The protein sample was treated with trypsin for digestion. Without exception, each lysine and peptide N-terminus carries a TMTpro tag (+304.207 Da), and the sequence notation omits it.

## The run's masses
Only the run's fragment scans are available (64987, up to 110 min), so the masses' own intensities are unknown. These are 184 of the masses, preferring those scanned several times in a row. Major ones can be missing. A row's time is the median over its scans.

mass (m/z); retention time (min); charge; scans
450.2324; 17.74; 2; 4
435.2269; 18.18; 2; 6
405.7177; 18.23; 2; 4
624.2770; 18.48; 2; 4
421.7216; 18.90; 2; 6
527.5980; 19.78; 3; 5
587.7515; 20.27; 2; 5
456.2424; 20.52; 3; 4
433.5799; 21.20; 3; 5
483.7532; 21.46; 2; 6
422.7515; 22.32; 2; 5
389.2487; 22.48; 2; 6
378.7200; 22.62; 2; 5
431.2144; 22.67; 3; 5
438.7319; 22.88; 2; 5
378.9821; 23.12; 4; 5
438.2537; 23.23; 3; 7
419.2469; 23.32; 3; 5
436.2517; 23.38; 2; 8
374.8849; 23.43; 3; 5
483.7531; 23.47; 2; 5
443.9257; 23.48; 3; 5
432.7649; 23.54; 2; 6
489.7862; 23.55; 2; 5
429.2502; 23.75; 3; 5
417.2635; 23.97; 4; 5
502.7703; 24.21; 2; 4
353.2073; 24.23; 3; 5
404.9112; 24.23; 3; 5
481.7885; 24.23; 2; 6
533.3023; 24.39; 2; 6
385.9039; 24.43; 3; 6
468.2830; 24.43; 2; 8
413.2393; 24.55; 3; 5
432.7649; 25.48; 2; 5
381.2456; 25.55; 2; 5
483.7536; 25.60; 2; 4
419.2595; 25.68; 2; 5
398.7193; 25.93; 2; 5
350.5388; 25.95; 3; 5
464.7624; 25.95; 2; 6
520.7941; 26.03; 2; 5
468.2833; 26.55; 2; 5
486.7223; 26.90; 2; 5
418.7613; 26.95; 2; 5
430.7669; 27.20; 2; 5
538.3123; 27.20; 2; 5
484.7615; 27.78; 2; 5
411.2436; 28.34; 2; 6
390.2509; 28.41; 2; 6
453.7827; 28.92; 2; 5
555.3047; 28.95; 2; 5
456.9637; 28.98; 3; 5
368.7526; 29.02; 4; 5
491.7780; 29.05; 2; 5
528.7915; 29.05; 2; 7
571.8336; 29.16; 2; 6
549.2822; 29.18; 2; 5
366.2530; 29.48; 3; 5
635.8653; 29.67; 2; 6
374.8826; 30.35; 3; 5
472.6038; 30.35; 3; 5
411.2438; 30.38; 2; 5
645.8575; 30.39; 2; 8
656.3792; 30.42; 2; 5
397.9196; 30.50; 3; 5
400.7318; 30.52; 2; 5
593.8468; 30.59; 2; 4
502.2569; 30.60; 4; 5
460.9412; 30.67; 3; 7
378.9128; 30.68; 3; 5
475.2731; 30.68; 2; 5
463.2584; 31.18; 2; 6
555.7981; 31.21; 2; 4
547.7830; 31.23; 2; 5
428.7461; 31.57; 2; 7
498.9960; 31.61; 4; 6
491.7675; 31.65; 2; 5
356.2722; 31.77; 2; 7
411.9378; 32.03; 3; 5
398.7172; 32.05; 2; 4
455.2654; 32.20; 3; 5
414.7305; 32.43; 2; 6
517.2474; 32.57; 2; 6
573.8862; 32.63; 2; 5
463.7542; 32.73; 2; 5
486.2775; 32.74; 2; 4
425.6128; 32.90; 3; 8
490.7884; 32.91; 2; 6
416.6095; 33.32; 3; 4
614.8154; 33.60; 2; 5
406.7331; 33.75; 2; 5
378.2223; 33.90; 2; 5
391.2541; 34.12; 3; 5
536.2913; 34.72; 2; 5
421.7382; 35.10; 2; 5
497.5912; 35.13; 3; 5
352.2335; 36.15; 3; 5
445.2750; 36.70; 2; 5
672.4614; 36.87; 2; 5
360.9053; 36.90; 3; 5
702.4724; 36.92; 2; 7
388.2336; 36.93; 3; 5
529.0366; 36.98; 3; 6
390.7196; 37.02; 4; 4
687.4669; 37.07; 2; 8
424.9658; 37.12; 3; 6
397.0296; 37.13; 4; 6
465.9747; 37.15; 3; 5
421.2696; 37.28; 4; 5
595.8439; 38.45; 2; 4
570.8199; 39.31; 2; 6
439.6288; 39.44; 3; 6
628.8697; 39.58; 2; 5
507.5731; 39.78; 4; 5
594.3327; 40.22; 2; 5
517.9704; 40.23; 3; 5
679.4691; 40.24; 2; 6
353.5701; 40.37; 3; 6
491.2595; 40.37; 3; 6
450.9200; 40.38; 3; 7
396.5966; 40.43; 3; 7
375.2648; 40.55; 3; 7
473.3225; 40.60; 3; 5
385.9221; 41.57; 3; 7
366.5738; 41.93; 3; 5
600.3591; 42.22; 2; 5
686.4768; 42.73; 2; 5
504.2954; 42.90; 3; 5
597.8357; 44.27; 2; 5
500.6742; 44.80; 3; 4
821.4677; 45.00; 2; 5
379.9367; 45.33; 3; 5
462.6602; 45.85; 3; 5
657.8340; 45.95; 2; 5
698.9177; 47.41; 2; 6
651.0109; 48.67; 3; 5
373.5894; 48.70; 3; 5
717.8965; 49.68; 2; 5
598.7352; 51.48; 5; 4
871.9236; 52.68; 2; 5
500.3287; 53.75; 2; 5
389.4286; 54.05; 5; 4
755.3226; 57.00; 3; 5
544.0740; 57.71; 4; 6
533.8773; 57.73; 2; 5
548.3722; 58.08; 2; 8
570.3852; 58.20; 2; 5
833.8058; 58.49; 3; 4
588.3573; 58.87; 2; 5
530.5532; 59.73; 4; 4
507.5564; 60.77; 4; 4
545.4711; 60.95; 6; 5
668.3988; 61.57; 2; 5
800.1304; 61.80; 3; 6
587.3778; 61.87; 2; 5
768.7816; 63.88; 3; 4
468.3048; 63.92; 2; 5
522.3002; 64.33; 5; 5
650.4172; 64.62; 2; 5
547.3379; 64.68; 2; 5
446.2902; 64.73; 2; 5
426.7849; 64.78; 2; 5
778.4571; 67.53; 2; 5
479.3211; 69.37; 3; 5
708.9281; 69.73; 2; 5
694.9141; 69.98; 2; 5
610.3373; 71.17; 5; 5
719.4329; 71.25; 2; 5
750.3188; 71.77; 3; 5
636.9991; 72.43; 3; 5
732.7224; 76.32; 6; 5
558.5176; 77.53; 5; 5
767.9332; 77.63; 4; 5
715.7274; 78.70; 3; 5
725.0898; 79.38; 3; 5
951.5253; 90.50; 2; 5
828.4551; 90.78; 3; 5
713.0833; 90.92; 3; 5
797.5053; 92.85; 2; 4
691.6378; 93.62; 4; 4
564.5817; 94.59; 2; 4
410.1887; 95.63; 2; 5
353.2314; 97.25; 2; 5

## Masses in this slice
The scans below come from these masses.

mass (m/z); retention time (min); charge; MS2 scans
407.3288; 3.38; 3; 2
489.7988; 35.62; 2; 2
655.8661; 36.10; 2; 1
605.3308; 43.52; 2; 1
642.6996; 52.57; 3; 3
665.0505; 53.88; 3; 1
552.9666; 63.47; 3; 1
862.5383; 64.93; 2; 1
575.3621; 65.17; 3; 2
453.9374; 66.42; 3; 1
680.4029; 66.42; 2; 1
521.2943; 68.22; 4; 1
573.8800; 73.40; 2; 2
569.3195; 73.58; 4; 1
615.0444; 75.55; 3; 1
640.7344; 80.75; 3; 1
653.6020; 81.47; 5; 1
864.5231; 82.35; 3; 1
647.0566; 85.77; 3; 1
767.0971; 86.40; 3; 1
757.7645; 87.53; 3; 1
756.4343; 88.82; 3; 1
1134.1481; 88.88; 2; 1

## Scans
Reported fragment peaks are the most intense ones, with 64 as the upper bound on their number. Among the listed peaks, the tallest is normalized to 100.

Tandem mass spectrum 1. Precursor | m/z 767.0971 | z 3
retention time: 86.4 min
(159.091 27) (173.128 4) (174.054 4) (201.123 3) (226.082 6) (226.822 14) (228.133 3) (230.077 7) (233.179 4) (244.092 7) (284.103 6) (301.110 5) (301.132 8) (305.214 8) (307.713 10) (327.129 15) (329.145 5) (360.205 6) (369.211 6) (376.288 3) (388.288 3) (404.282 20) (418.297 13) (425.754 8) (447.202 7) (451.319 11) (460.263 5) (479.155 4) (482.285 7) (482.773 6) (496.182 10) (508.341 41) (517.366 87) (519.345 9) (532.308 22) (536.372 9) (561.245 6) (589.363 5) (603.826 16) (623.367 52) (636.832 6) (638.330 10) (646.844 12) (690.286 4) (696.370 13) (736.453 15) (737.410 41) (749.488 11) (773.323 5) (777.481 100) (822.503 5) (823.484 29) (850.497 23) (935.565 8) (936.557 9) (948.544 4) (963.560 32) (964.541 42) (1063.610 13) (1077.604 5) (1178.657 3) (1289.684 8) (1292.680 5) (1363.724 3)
Matches:
- LTW[Dioxidation]LNVNDALSIDGK | probable, 90%
Peak identities: 451.32 (y1) | 508.34 (y2) | 623.37 (y3) | 736.45 (y4) | 823.48 (y5) | 418.30 (b1) | 519.35 (b2) | 737.41 (b3) | 850.50 (b4) | 964.54 (b5) | 1063.61 (b6) | 1292.68 (b8) | 1363.72 (b9) | 822.50 (a4) | 329.15 (int(VND)) | 159.09 (immonium W) | 305.21 (tag ion)

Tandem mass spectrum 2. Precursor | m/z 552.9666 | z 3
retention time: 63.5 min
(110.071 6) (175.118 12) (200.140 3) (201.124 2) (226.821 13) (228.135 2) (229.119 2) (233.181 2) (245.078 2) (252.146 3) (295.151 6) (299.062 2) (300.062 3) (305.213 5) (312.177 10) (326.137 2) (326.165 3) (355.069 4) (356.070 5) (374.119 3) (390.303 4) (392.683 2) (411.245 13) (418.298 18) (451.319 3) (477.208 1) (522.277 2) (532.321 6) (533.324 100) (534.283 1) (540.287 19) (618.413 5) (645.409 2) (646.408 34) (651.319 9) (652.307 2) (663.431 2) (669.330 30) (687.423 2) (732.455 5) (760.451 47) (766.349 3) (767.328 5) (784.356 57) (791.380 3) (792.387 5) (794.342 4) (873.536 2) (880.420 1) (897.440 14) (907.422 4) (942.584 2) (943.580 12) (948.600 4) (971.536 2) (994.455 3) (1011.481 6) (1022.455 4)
Matches:
- LDINIDEEVHR | confident, 99%
Peak identities: 175.12 (y1) | 312.18 (y2) | 411.25 (y3) | 540.29 (y4) | 669.33 (y5) | 784.36 (y6) | 392.68 (y6²⁺) | 897.44 (y7) | 1011.48 (y8) | 418.30 (b1) | 533.32 (b2) | 646.41 (b3) | 760.45 (b4) | 873.54 (b5) | 295.15 (y2-NH3) | 522.28 (y4-H2O) | 651.32 (y5-H2O) | 652.31 (y5-NH3) | 326.17 (y5-H2O²⁺) | 766.35 (y6-H2O) | 767.33 (y6-NH3) | 880.42 (y7-NH3) | 994.46 (y8-NH3) | 971.54 (b6-NH3) | 390.30 (a1) | 618.41 (a3) | 732.46 (a4) | 200.14 (int(IN-CO)) | 201.12 (int(DI-CO)) | 228.14 (int(IN)) | 229.12 (int(DI)) | 245.08 (int(DE)) | 374.12 (int(DEE)) | 110.07 (immonium H) | 305.21 (tag ion)

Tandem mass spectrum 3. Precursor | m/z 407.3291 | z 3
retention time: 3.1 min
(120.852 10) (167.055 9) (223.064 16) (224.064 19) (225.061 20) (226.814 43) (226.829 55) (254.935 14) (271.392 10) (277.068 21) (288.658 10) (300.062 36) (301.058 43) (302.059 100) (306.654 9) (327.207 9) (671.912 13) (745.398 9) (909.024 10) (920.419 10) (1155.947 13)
Matches: no peptide assigned

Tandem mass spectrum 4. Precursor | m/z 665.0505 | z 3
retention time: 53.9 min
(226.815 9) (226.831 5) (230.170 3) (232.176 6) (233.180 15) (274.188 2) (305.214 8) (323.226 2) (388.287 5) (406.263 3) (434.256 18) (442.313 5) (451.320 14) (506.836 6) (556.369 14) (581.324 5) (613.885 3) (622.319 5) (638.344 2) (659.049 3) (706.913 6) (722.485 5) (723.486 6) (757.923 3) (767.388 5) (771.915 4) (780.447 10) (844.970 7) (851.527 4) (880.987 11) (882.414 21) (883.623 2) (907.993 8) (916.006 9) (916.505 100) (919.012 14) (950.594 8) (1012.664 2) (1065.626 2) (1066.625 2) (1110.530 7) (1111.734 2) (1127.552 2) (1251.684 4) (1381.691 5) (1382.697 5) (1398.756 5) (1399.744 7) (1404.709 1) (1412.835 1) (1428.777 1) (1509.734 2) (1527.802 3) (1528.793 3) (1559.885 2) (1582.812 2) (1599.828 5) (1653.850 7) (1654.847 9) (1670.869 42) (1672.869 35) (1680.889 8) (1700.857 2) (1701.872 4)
Matches:
- EFGEDVEKK | confident, 99%
Peak identities: 451.32 (y1) | 883.62 (y2) | 442.31 (y2²⁺) | 1012.66 (y3) | 506.84 (y3²⁺) | 1111.73 (y4) | 556.37 (y4²⁺) | 613.89 (y5²⁺) | 1412.84 (y7) | 706.91 (y7²⁺) | 1559.89 (y8) | 780.45 (y8²⁺) | 434.26 (b1) | 581.32 (b2) | 638.34 (b3) | 767.39 (b4) | 882.41 (b5) | 1110.53 (b7) | 771.92 (b8²⁺) | 406.26 (a1) | 659.05 (precursor-H2O³⁺) | 305.21 (tag ion)

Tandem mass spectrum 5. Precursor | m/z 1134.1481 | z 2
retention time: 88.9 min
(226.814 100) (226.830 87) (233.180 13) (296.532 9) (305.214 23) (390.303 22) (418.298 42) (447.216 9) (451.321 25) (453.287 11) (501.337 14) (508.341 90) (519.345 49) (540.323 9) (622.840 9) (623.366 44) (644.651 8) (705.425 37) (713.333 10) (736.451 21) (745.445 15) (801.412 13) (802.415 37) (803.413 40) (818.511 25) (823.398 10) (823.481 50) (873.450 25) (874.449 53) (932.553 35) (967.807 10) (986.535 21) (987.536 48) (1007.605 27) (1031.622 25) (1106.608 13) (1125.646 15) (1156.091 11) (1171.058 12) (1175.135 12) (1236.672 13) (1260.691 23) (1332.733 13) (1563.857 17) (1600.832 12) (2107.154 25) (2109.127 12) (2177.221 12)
Against scan 1, this peptide measures about 31.99 Da lighter. Recurring here: that scan's b1, b2, y1, y2, y3, y4 and y5. Moved by the same mass: scan 1's b3 to 705.43, b4 to 818.51, b5 to 932.55, b6 to 1031.62, b8 to 1260.69.
Matches:
- LTWLNVNDALSIDGK | confident, 99%
Peak identities: 451.32 (y1) | 508.34 (y2) | 623.37 (y3) | 736.45 (y4) | 823.48 (y5) | 1007.61 (y7) | 1236.67 (y9) | 418.30 (b1) | 519.35 (b2) | 705.43 (b3) | 818.51 (b4) | 932.55 (b5) | 1031.62 (b6) | 1260.69 (b8) | 501.34 (b2-H2O) | 390.30 (a1) | 1125.65 (precursor-NH3²⁺) | 305.21 (tag ion)

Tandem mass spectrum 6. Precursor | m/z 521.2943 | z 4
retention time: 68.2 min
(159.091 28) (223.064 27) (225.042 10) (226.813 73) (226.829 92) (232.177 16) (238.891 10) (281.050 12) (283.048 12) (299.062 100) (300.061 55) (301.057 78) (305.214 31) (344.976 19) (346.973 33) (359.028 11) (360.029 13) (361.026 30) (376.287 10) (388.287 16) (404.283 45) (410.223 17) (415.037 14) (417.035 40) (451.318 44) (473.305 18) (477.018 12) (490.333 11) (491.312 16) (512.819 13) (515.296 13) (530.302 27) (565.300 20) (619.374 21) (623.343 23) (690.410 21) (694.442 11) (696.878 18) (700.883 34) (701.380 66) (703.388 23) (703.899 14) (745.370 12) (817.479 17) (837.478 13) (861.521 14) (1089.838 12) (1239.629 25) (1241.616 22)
Matches:
- VSQAFWHEWRK | probable, 95%
Peak identities: 451.32 (y1) | 530.30 (y5²⁺) | 623.34 (y6²⁺) | 696.88 (y7²⁺) | 404.28 (b1) | 491.31 (b2) | 619.37 (b3) | 690.41 (b4) | 837.48 (b5) | 473.31 (b2-H2O) | 376.29 (a1) | 159.09 (immonium W) | 305.21 (tag ion)

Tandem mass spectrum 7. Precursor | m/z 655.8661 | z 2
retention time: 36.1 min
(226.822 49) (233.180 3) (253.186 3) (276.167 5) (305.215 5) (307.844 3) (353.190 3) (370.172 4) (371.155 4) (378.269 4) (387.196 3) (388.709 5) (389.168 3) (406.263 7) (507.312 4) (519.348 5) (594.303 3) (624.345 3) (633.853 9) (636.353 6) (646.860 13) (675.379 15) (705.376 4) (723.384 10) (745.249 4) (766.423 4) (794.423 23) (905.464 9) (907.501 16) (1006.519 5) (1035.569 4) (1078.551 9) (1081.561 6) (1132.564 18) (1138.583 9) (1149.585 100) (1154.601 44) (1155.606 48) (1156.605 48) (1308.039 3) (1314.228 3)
Matches:
- TTESALQTR | confident, 99%
Peak identities: 276.17 (y2) | 675.38 (y6) | 905.46 (y8) | 406.26 (b1) | 507.31 (b2) | 636.35 (b3) | 723.38 (b4) | 794.42 (b5) | 907.50 (b6) | 1035.57 (b7) | 387.20 (y3-NH3) | 705.38 (b4-H2O) | 378.27 (a1) | 766.42 (a5) | 646.86 (precursor-H2O²⁺) | 389.17 (int(TESA)) | 305.22 (tag ion)

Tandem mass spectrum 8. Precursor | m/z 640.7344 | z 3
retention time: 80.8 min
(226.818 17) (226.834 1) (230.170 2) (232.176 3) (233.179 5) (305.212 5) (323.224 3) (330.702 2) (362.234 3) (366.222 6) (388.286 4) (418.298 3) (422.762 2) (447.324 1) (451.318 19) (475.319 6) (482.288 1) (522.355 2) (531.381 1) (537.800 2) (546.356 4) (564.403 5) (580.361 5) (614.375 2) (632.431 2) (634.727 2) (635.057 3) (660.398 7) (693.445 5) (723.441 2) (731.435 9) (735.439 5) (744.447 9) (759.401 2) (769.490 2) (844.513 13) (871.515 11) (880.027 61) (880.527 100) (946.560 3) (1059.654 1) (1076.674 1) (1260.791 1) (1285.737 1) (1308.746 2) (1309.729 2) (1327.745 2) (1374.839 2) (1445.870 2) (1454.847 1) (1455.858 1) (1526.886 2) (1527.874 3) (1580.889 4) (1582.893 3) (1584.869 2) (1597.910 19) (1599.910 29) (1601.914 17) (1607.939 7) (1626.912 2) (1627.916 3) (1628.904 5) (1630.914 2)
Matches:
- GIANALLNRLEK | confident, 99%
Peak identities: 451.32 (y1) | 580.36 (y2) | 693.45 (y3) | 1076.67 (y6) | 1260.79 (y8) | 1374.84 (y9) | 1445.87 (y10) | 723.44 (y10²⁺) | 362.23 (b1) | 475.32 (b2) | 546.36 (b3) | 660.40 (b4) | 731.44 (b5) | 844.51 (b6) | 614.38 (b9²⁺) | 735.44 (b11²⁺) | 946.56 (y5-NH3) | 1059.65 (y6-NH3) | 447.32 (a2) | 634.73 (precursor-H2O³⁺) | 635.06 (precursor-NH3³⁺) | 305.21 (tag ion)

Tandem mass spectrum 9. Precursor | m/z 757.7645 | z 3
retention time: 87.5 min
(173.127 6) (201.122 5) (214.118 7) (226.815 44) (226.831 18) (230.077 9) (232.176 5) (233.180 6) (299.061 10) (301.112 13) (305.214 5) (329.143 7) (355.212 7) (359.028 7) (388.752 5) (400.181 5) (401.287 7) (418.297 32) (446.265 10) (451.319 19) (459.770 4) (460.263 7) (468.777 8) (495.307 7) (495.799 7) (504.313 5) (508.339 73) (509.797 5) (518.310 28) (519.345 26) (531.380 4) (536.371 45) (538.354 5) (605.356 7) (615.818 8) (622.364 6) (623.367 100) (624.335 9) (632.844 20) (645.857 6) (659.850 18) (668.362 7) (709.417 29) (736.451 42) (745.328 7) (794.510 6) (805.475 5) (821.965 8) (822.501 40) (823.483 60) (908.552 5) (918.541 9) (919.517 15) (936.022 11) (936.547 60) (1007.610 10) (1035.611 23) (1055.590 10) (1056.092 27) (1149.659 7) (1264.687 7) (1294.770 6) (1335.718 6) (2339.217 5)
Against scan 5, this peptide measures about 3.99 Da heavier. Shared peaks include that scan's b1, b2, y1, y2, y3, y4, y5 and y7. Shifted by that mass: scan 5's b3 to 709.42, b4 to 822.50, b5 to 936.55, b6 to 1035.61, b8 to 1264.69.
Matches:
- LTW[Trp->Kynurenin]LNVNDALSIDGK | probable, 90%
Peak identities: 451.32 (y1) | 508.34 (y2) | 623.37 (y3) | 736.45 (y4) | 823.48 (y5) | 1007.61 (y7) | 418.30 (b1) | 519.35 (b2) | 709.42 (b3) | 822.50 (b4) | 936.55 (b5) | 1035.61 (b6) | 1149.66 (b7) | 1264.69 (b8) | 1335.72 (b9) | 605.36 (y3-H2O) | 805.48 (y5-H2O) | 918.54 (b5-H2O) | 919.52 (b5-NH3) | 794.51 (a4) | 908.55 (a5) | 173.13 (int(LS-CO)) | 201.12 (int(LS)) | 214.12 (int(NV)) | 230.08 (int(ND)) | 301.11 (int(NDA)) | 329.14 (int(VND)) | 400.18 (int(VNDA)) | 305.21 (tag ion)

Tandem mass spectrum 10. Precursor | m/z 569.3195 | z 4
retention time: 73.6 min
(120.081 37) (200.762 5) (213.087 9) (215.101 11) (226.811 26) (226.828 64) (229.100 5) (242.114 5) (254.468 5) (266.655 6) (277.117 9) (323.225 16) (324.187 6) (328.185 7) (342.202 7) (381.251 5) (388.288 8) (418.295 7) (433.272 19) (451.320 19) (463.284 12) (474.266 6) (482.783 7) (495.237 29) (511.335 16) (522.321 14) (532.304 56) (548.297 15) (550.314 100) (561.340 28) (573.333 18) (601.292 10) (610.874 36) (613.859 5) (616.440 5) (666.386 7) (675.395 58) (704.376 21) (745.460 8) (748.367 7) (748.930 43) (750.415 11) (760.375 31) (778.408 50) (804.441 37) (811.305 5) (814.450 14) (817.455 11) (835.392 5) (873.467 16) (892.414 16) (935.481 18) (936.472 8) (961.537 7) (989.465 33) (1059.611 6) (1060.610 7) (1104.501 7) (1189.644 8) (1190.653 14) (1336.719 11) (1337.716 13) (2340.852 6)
Matches:
- TGSPMFEVLTHYRK | confident, 99%
Peak identities: 451.32 (y1) | 561.34 (y6²⁺) | 610.87 (y7²⁺) | 675.40 (y8²⁺) | 748.93 (y9²⁺) | 814.45 (y10²⁺) | 463.28 (b2) | 550.31 (b3) | 778.41 (b5) | 666.39 (y8-H2O²⁺) | 532.30 (b3-H2O) | 522.32 (a3) | 750.42 (a5) | 229.10 (int(PM)) | 242.11 (int(GSP)) | 277.12 (int(FE)) | 342.20 (int(EVL)) | 120.08 (immonium F)

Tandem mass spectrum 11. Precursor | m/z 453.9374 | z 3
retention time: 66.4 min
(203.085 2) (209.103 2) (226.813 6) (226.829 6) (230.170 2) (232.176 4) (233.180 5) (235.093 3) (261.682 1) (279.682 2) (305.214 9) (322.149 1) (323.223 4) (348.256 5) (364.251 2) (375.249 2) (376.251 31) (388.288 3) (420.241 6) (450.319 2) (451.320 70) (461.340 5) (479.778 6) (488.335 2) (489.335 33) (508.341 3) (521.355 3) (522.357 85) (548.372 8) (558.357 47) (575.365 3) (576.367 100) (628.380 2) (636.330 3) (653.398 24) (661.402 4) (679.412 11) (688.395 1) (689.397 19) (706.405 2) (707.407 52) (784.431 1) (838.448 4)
Matches:
- ALSMMAK | confident, 98%
Peak identities: 451.32 (y1) | 522.36 (y2) | 261.68 (y2²⁺) | 653.40 (y3) | 784.43 (y4) | 376.25 (b1) | 489.34 (b2) | 576.37 (b3) | 707.41 (b4) | 838.45 (b5) | 558.36 (b3-H2O) | 689.40 (b4-H2O) | 348.26 (a1) | 461.34 (a2) | 548.37 (a3) | 679.41 (a4) | 203.09 (int(MA)) | 305.21 (tag ion)

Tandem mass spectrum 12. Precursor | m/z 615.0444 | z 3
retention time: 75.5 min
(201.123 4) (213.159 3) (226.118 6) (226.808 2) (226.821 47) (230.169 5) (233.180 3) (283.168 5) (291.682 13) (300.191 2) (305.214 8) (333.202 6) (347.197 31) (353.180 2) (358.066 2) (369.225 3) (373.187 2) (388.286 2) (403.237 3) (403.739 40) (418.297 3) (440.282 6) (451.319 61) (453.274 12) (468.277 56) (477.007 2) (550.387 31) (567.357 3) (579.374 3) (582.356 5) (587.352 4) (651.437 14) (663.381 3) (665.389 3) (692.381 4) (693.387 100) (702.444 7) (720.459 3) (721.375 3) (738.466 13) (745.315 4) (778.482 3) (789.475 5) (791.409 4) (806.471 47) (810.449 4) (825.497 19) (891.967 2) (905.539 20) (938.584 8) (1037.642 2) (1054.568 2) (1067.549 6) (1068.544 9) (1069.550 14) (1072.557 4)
Matches:
- YPQIVLSSTVK | confident, 99%
Peak identities: 451.32 (y1) | 550.39 (y2) | 651.44 (y3) | 738.47 (y4) | 825.50 (y5) | 938.58 (y6) | 1037.64 (y7) | 468.28 (b1) | 693.39 (b3) | 806.47 (b4) | 905.54 (b5) | 720.46 (y4-H2O) | 567.36 (y8-NH3²⁺) | 440.28 (a1) | 665.39 (a3) | 201.12 (int(LS)) | 213.16 (int(IV)) | 226.12 (int(PQ)) | 300.19 (int(VLS)) | 305.21 (tag ion)

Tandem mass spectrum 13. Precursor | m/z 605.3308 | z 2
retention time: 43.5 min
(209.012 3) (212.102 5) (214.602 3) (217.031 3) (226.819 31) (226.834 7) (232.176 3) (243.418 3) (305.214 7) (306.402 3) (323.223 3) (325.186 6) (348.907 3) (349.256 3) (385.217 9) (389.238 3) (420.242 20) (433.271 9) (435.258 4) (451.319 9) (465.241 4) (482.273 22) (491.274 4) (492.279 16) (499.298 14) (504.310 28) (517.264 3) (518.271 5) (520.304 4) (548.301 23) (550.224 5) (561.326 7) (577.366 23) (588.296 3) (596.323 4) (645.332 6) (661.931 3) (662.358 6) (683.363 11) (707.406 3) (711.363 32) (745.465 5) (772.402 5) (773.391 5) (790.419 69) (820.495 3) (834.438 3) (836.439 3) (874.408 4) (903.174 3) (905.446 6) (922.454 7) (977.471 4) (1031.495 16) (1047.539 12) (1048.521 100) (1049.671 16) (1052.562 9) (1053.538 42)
Matches:
- DQYPNLR | probable, 90%
Peak identities: 499.30 (y4) | 662.36 (y5) | 790.42 (y6) | 420.24 (b1) | 548.30 (b2) | 711.36 (b3) | 922.45 (b5) | 385.22 (y3-NH3) | 482.27 (y4-NH3) | 645.33 (y5-NH3) | 773.39 (y6-NH3) | 520.30 (a2) | 683.36 (a3) | 596.32 (precursor-H2O²⁺) | 325.19 (int(PNL)) | 305.21 (tag ion)

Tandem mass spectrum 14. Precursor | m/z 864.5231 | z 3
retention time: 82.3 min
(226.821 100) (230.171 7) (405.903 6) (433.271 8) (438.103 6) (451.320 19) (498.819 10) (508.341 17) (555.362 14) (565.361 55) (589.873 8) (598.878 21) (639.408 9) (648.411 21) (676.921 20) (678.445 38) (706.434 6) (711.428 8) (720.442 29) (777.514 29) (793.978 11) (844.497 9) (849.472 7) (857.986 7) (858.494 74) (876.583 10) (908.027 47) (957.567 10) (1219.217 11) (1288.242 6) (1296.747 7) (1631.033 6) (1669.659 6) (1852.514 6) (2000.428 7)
Matches:
- KTGTLSVGSFEVVIGGK | confident, 99%
Peak identities: 451.32 (y1) | 508.34 (y2) | 565.36 (y3) | 678.45 (y4) | 777.51 (y5) | 876.58 (y6) | 1296.75 (y10) | 498.82 (b4²⁺) | 555.36 (b5²⁺) | 598.88 (b6²⁺) | 648.41 (b7²⁺) | 676.92 (b8²⁺) | 720.44 (b9²⁺) | 793.98 (b10²⁺) | 858.49 (b11²⁺) | 908.03 (b12²⁺) | 957.57 (b13²⁺) | 589.87 (b6-H2O²⁺) | 639.41 (b7-H2O²⁺) | 711.43 (b9-H2O²⁺)

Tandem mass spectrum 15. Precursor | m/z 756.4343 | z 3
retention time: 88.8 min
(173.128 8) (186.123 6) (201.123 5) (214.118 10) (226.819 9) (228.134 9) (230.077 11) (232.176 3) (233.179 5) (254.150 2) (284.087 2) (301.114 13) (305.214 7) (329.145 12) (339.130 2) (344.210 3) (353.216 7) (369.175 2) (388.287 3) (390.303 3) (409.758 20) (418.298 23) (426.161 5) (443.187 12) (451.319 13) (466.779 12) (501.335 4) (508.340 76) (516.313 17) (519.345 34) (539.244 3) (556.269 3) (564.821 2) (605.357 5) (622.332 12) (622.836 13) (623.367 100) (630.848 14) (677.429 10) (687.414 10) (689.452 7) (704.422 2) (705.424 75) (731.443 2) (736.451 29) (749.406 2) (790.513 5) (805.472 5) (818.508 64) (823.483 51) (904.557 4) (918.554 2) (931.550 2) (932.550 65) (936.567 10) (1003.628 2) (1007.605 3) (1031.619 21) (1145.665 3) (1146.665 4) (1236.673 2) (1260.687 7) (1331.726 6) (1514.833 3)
The same neutral mass as scan 5, in a different charge state and at about the same time. Shared peaks include scan 5's b8, y1, y2, y3, y4, y5, y7 and y9.
Matches:
- LTWLNVNDALSIDGK | confident, 99%
Peak identities: 451.32 (y1) | 508.34 (y2) | 623.37 (y3) | 736.45 (y4) | 823.48 (y5) | 936.57 (y6) | 1007.61 (y7) | 1236.67 (y9) | 418.30 (b1) | 519.35 (b2) | 705.42 (b3) | 818.51 (b4) | 932.55 (b5) | 1031.62 (b6) | 1145.67 (b7) | 1260.69 (b8) | 1331.73 (b9) | 605.36 (y3-H2O) | 805.47 (y5-H2O) | 918.55 (y6-H2O) | 501.34 (b2-H2O) | 687.41 (b3-H2O) | 390.30 (a1) | 677.43 (a3) | 790.51 (a4) | 904.56 (a5) | 1003.63 (a6) | 173.13 (int(LS-CO)) | 186.12 (int(NV-CO)) | 201.12 (int(LS)) | 214.12 (int(NV)) | 228.13 (int(LN)) | 230.08 (int(ND)) | 301.11 (int(NDA)) | 329.15 (int(VND)) | 443.19 (int(NVND)) | 305.21 (tag ion) | 1146.67 (b7 iso1)

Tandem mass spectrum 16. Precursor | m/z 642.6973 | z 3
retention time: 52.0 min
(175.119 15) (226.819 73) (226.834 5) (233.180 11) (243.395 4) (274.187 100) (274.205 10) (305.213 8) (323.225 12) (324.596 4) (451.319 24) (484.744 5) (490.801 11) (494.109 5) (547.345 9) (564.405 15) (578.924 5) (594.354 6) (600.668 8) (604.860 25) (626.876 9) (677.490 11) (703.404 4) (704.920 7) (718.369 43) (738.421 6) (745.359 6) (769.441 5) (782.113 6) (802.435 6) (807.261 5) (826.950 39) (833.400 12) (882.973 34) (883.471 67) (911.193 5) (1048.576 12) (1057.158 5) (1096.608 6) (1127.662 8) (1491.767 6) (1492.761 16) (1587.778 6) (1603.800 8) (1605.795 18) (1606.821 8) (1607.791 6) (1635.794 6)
Matches:
- NEKLN[Deamidated]SLEDVR | confident, 99%
Peak identities: 175.12 (y1) | 274.19 (y2) | 718.37 (y6) | 833.40 (y7) | 490.80 (b3²⁺) | 547.35 (b4²⁺) | 604.86 (b5²⁺) | 704.92 (b7²⁺) | 769.44 (b8²⁺) | 826.95 (b9²⁺) | 305.21 (tag ion)

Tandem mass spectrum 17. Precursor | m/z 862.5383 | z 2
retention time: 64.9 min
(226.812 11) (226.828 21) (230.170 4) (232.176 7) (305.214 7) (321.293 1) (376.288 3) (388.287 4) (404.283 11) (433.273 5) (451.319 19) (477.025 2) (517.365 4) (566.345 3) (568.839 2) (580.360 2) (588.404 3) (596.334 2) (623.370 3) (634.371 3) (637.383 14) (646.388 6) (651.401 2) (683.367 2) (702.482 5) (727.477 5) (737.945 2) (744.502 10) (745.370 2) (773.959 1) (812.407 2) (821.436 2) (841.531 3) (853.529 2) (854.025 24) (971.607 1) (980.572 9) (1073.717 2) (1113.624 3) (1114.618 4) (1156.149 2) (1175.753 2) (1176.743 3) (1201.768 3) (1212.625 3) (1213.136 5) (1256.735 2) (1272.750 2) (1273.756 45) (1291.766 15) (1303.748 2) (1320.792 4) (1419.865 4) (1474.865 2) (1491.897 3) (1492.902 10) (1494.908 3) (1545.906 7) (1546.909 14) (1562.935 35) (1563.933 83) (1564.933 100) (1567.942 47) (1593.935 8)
Matches:
- VIARPFIGDK | confident, 99%
Peak identities: 451.32 (y1) | 566.35 (y2) | 623.37 (y3) | 980.57 (y6) | 568.84 (y7²⁺) | 1320.79 (y9) | 404.28 (b1) | 517.37 (b2) | 588.40 (b3) | 744.50 (b4) | 1273.76 (b9) | 637.38 (b9²⁺) | 727.48 (b4-NH3) | 971.61 (b6-NH3) | 1256.74 (b9-NH3) | 376.29 (a1) | 853.53 (precursor-H2O²⁺) | 854.03 (precursor-NH3²⁺) | 305.21 (tag ion)

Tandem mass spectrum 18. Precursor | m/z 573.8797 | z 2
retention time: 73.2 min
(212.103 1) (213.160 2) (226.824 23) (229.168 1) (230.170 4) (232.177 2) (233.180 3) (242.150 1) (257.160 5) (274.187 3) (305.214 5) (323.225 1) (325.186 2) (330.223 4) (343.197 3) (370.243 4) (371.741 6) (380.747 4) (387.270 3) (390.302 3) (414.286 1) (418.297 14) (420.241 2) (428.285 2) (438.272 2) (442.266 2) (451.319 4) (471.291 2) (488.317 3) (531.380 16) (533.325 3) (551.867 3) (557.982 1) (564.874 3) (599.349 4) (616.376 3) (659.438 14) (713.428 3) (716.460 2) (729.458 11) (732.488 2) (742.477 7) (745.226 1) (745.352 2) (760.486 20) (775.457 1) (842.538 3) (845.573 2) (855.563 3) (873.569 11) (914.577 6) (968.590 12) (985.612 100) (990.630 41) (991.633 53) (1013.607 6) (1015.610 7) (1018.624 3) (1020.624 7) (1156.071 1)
Matches:
- LIQTLVR | confident, 99%
Peak identities: 274.19 (y2) | 387.27 (y3) | 488.32 (y4) | 616.38 (y5) | 729.46 (y6) | 418.30 (b1) | 531.38 (b2) | 659.44 (b3) | 760.49 (b4) | 873.57 (b5) | 257.16 (y2-NH3) | 370.24 (y3-NH3) | 471.29 (y4-NH3) | 599.35 (y5-NH3) | 742.48 (b4-H2O) | 855.56 (b5-H2O) | 390.30 (a1) | 732.49 (a4) | 845.57 (a5) | 564.87 (precursor-H2O²⁺) | 325.19 (int(IQT-H2O)) | 343.20 (int(IQT)) | 442.27 (int(QTLV)) | 305.21 (tag ion)

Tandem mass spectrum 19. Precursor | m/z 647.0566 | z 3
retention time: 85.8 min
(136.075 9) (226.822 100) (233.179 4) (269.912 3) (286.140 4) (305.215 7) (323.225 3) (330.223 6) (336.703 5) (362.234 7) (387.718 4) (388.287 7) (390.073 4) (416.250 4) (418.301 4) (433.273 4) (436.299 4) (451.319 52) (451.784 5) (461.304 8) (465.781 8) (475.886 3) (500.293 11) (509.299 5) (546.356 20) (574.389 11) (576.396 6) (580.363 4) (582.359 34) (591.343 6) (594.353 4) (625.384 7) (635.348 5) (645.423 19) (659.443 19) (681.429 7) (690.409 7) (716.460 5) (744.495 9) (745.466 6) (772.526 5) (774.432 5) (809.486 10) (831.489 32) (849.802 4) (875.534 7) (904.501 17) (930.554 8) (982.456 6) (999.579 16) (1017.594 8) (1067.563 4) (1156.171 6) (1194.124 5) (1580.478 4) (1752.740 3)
Matches:
- GALLGDVSLGAVMK | confident, 99%
Peak identities: 451.32 (y1) | 582.36 (y2) | 681.43 (y3) | 809.49 (y5) | 362.23 (b1) | 433.27 (b2) | 546.36 (b3) | 659.44 (b4) | 716.46 (b5) | 831.49 (b6) | 930.55 (b7) | 1017.59 (b8) | 999.58 (b8-H2O) | 286.14 (int(LGD)) | 305.22 (tag ion)

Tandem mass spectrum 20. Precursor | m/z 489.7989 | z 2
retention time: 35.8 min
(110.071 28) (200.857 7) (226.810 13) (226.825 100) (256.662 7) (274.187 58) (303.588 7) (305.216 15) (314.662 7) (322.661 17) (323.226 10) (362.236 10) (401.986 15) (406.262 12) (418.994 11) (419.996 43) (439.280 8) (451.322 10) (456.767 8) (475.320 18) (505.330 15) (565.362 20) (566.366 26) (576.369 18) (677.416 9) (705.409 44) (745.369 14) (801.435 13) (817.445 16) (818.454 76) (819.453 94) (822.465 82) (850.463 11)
Matches: unassigned

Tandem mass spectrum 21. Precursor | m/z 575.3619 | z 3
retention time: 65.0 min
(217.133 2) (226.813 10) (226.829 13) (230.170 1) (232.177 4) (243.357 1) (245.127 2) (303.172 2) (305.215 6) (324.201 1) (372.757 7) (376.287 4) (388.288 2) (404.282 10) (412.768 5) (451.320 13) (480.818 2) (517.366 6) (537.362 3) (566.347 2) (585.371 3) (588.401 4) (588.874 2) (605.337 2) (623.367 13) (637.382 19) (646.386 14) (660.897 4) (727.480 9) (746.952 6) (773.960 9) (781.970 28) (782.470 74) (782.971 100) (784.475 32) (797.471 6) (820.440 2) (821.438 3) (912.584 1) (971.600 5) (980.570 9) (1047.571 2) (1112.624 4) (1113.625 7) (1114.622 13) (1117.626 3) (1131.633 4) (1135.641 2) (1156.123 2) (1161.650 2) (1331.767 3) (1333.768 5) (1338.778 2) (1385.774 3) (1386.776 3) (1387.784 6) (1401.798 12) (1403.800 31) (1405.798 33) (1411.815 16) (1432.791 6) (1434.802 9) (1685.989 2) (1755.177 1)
Same neutral mass as scan 17, in a different charge state and at about the same time. The peaks in common include that scan's b1, b2, b3, b9²⁺, y1, y2, y3 and y6.
Matches:
- VIARPFIGDK | confident, 99%
Peak identities: 451.32 (y1) | 566.35 (y2) | 623.37 (y3) | 980.57 (y6) | 660.90 (y9²⁺) | 404.28 (b1) | 517.37 (b2) | 588.40 (b3) | 372.76 (b4²⁺) | 637.38 (b9²⁺) | 727.48 (b4-NH3) | 412.77 (b5-NH3²⁺) | 971.60 (b6-NH3) | 376.29 (a1) | 305.22 (tag ion)

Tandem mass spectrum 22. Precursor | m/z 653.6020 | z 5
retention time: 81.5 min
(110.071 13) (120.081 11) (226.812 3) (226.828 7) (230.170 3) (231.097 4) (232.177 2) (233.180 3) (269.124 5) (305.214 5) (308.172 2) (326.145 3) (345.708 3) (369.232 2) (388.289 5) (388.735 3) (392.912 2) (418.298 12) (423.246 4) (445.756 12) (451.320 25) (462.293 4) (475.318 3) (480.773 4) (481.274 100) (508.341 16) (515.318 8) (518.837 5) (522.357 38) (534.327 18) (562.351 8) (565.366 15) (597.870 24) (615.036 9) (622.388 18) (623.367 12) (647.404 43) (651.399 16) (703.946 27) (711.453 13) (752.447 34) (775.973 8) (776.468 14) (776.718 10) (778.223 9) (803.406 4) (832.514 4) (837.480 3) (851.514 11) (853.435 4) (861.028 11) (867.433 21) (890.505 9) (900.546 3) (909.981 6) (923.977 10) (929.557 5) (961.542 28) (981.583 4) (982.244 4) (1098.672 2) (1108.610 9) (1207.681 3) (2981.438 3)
Matches:
- DKAISAVIHGLEGPIKVN[Deamidated]GK | probable, 95%
Peak identities: 451.32 (y1) | 508.34 (y2) | 623.37 (y3) | 711.45 (y8²⁺) | 775.97 (y9²⁺) | 832.51 (y10²⁺) | 861.03 (y11²⁺) | 929.56 (y12²⁺) | 462.29 (b3²⁺) | 518.84 (b4²⁺) | 562.35 (b5²⁺) | 597.87 (b6²⁺) | 647.40 (b7²⁺) | 703.95 (b8²⁺) | 515.32 (b9³⁺) | 534.33 (b10³⁺) | 615.04 (b12³⁺) | 308.17 (int(IHG)) | 110.07 (immonium H) | 305.21 (tag ion) | 776.47 (y9²⁺ iso1)

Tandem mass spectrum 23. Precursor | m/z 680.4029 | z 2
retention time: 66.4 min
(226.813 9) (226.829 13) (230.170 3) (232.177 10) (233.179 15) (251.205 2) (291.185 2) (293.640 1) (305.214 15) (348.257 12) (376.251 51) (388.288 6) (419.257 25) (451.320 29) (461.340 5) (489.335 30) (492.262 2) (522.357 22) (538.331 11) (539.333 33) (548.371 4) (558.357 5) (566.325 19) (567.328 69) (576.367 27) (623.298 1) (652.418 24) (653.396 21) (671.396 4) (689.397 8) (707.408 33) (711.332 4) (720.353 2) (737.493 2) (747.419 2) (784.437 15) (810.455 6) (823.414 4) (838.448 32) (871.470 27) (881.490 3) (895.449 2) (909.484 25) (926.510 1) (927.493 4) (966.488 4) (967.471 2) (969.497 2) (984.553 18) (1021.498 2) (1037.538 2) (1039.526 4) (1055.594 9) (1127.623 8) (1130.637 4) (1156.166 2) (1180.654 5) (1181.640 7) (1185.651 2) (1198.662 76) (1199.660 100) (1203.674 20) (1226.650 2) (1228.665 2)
The same neutral mass as scan 11, at another charge and at about the same time. Recurring here: that scan's b2, b3, b4, b5, y1, y2, y3 and y4.
Matches:
- ALSMMAK | confident, 99%
Peak identities: 451.32 (y1) | 522.36 (y2) | 653.40 (y3) | 784.44 (y4) | 871.47 (y5) | 984.55 (y6) | 376.25 (b1) | 489.34 (b2) | 576.37 (b3) | 707.41 (b4) | 838.45 (b5) | 909.48 (b6) | 558.36 (b3-H2O) | 689.40 (b4-H2O) | 348.26 (a1) | 461.34 (a2) | 548.37 (a3) | 810.46 (a5) | 881.49 (a6) | 671.40 (precursor-H2O²⁺) | 305.21 (tag ion)

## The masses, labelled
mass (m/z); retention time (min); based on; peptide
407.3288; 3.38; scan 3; unknown
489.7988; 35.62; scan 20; unknown
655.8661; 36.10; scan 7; TTESALQTR
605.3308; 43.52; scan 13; DQYPNLR
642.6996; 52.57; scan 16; NEKLN[Deamidated]SLEDVR
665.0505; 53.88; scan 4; EFGEDVEKK
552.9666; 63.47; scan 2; LDINIDEEVHR
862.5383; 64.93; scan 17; VIARPFIGDK
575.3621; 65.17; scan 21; VIARPFIGDK
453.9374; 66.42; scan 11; ALSMMAK
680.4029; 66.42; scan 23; ALSMMAK
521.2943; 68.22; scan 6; VSQAFWHEWRK
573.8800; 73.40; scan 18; LIQTLVR
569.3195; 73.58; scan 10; TGSPMFEVLTHYRK
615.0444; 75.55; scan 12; YPQIVLSSTVK
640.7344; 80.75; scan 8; GIANALLNRLEK
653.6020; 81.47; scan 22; DKAISAVIHGLEGPIKVN[Deamidated]GK
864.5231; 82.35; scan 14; KTGTLSVGSFEVVIGGK
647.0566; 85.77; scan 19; GALLGDVSLGAVMK
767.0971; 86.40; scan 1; LTW[Dioxidation]LNVNDALSIDGK
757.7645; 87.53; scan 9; LTW[Trp->Kynurenin]LNVNDALSIDGK
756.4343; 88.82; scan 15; LTWLNVNDALSIDGK
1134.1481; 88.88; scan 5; LTWLNVNDALSIDGK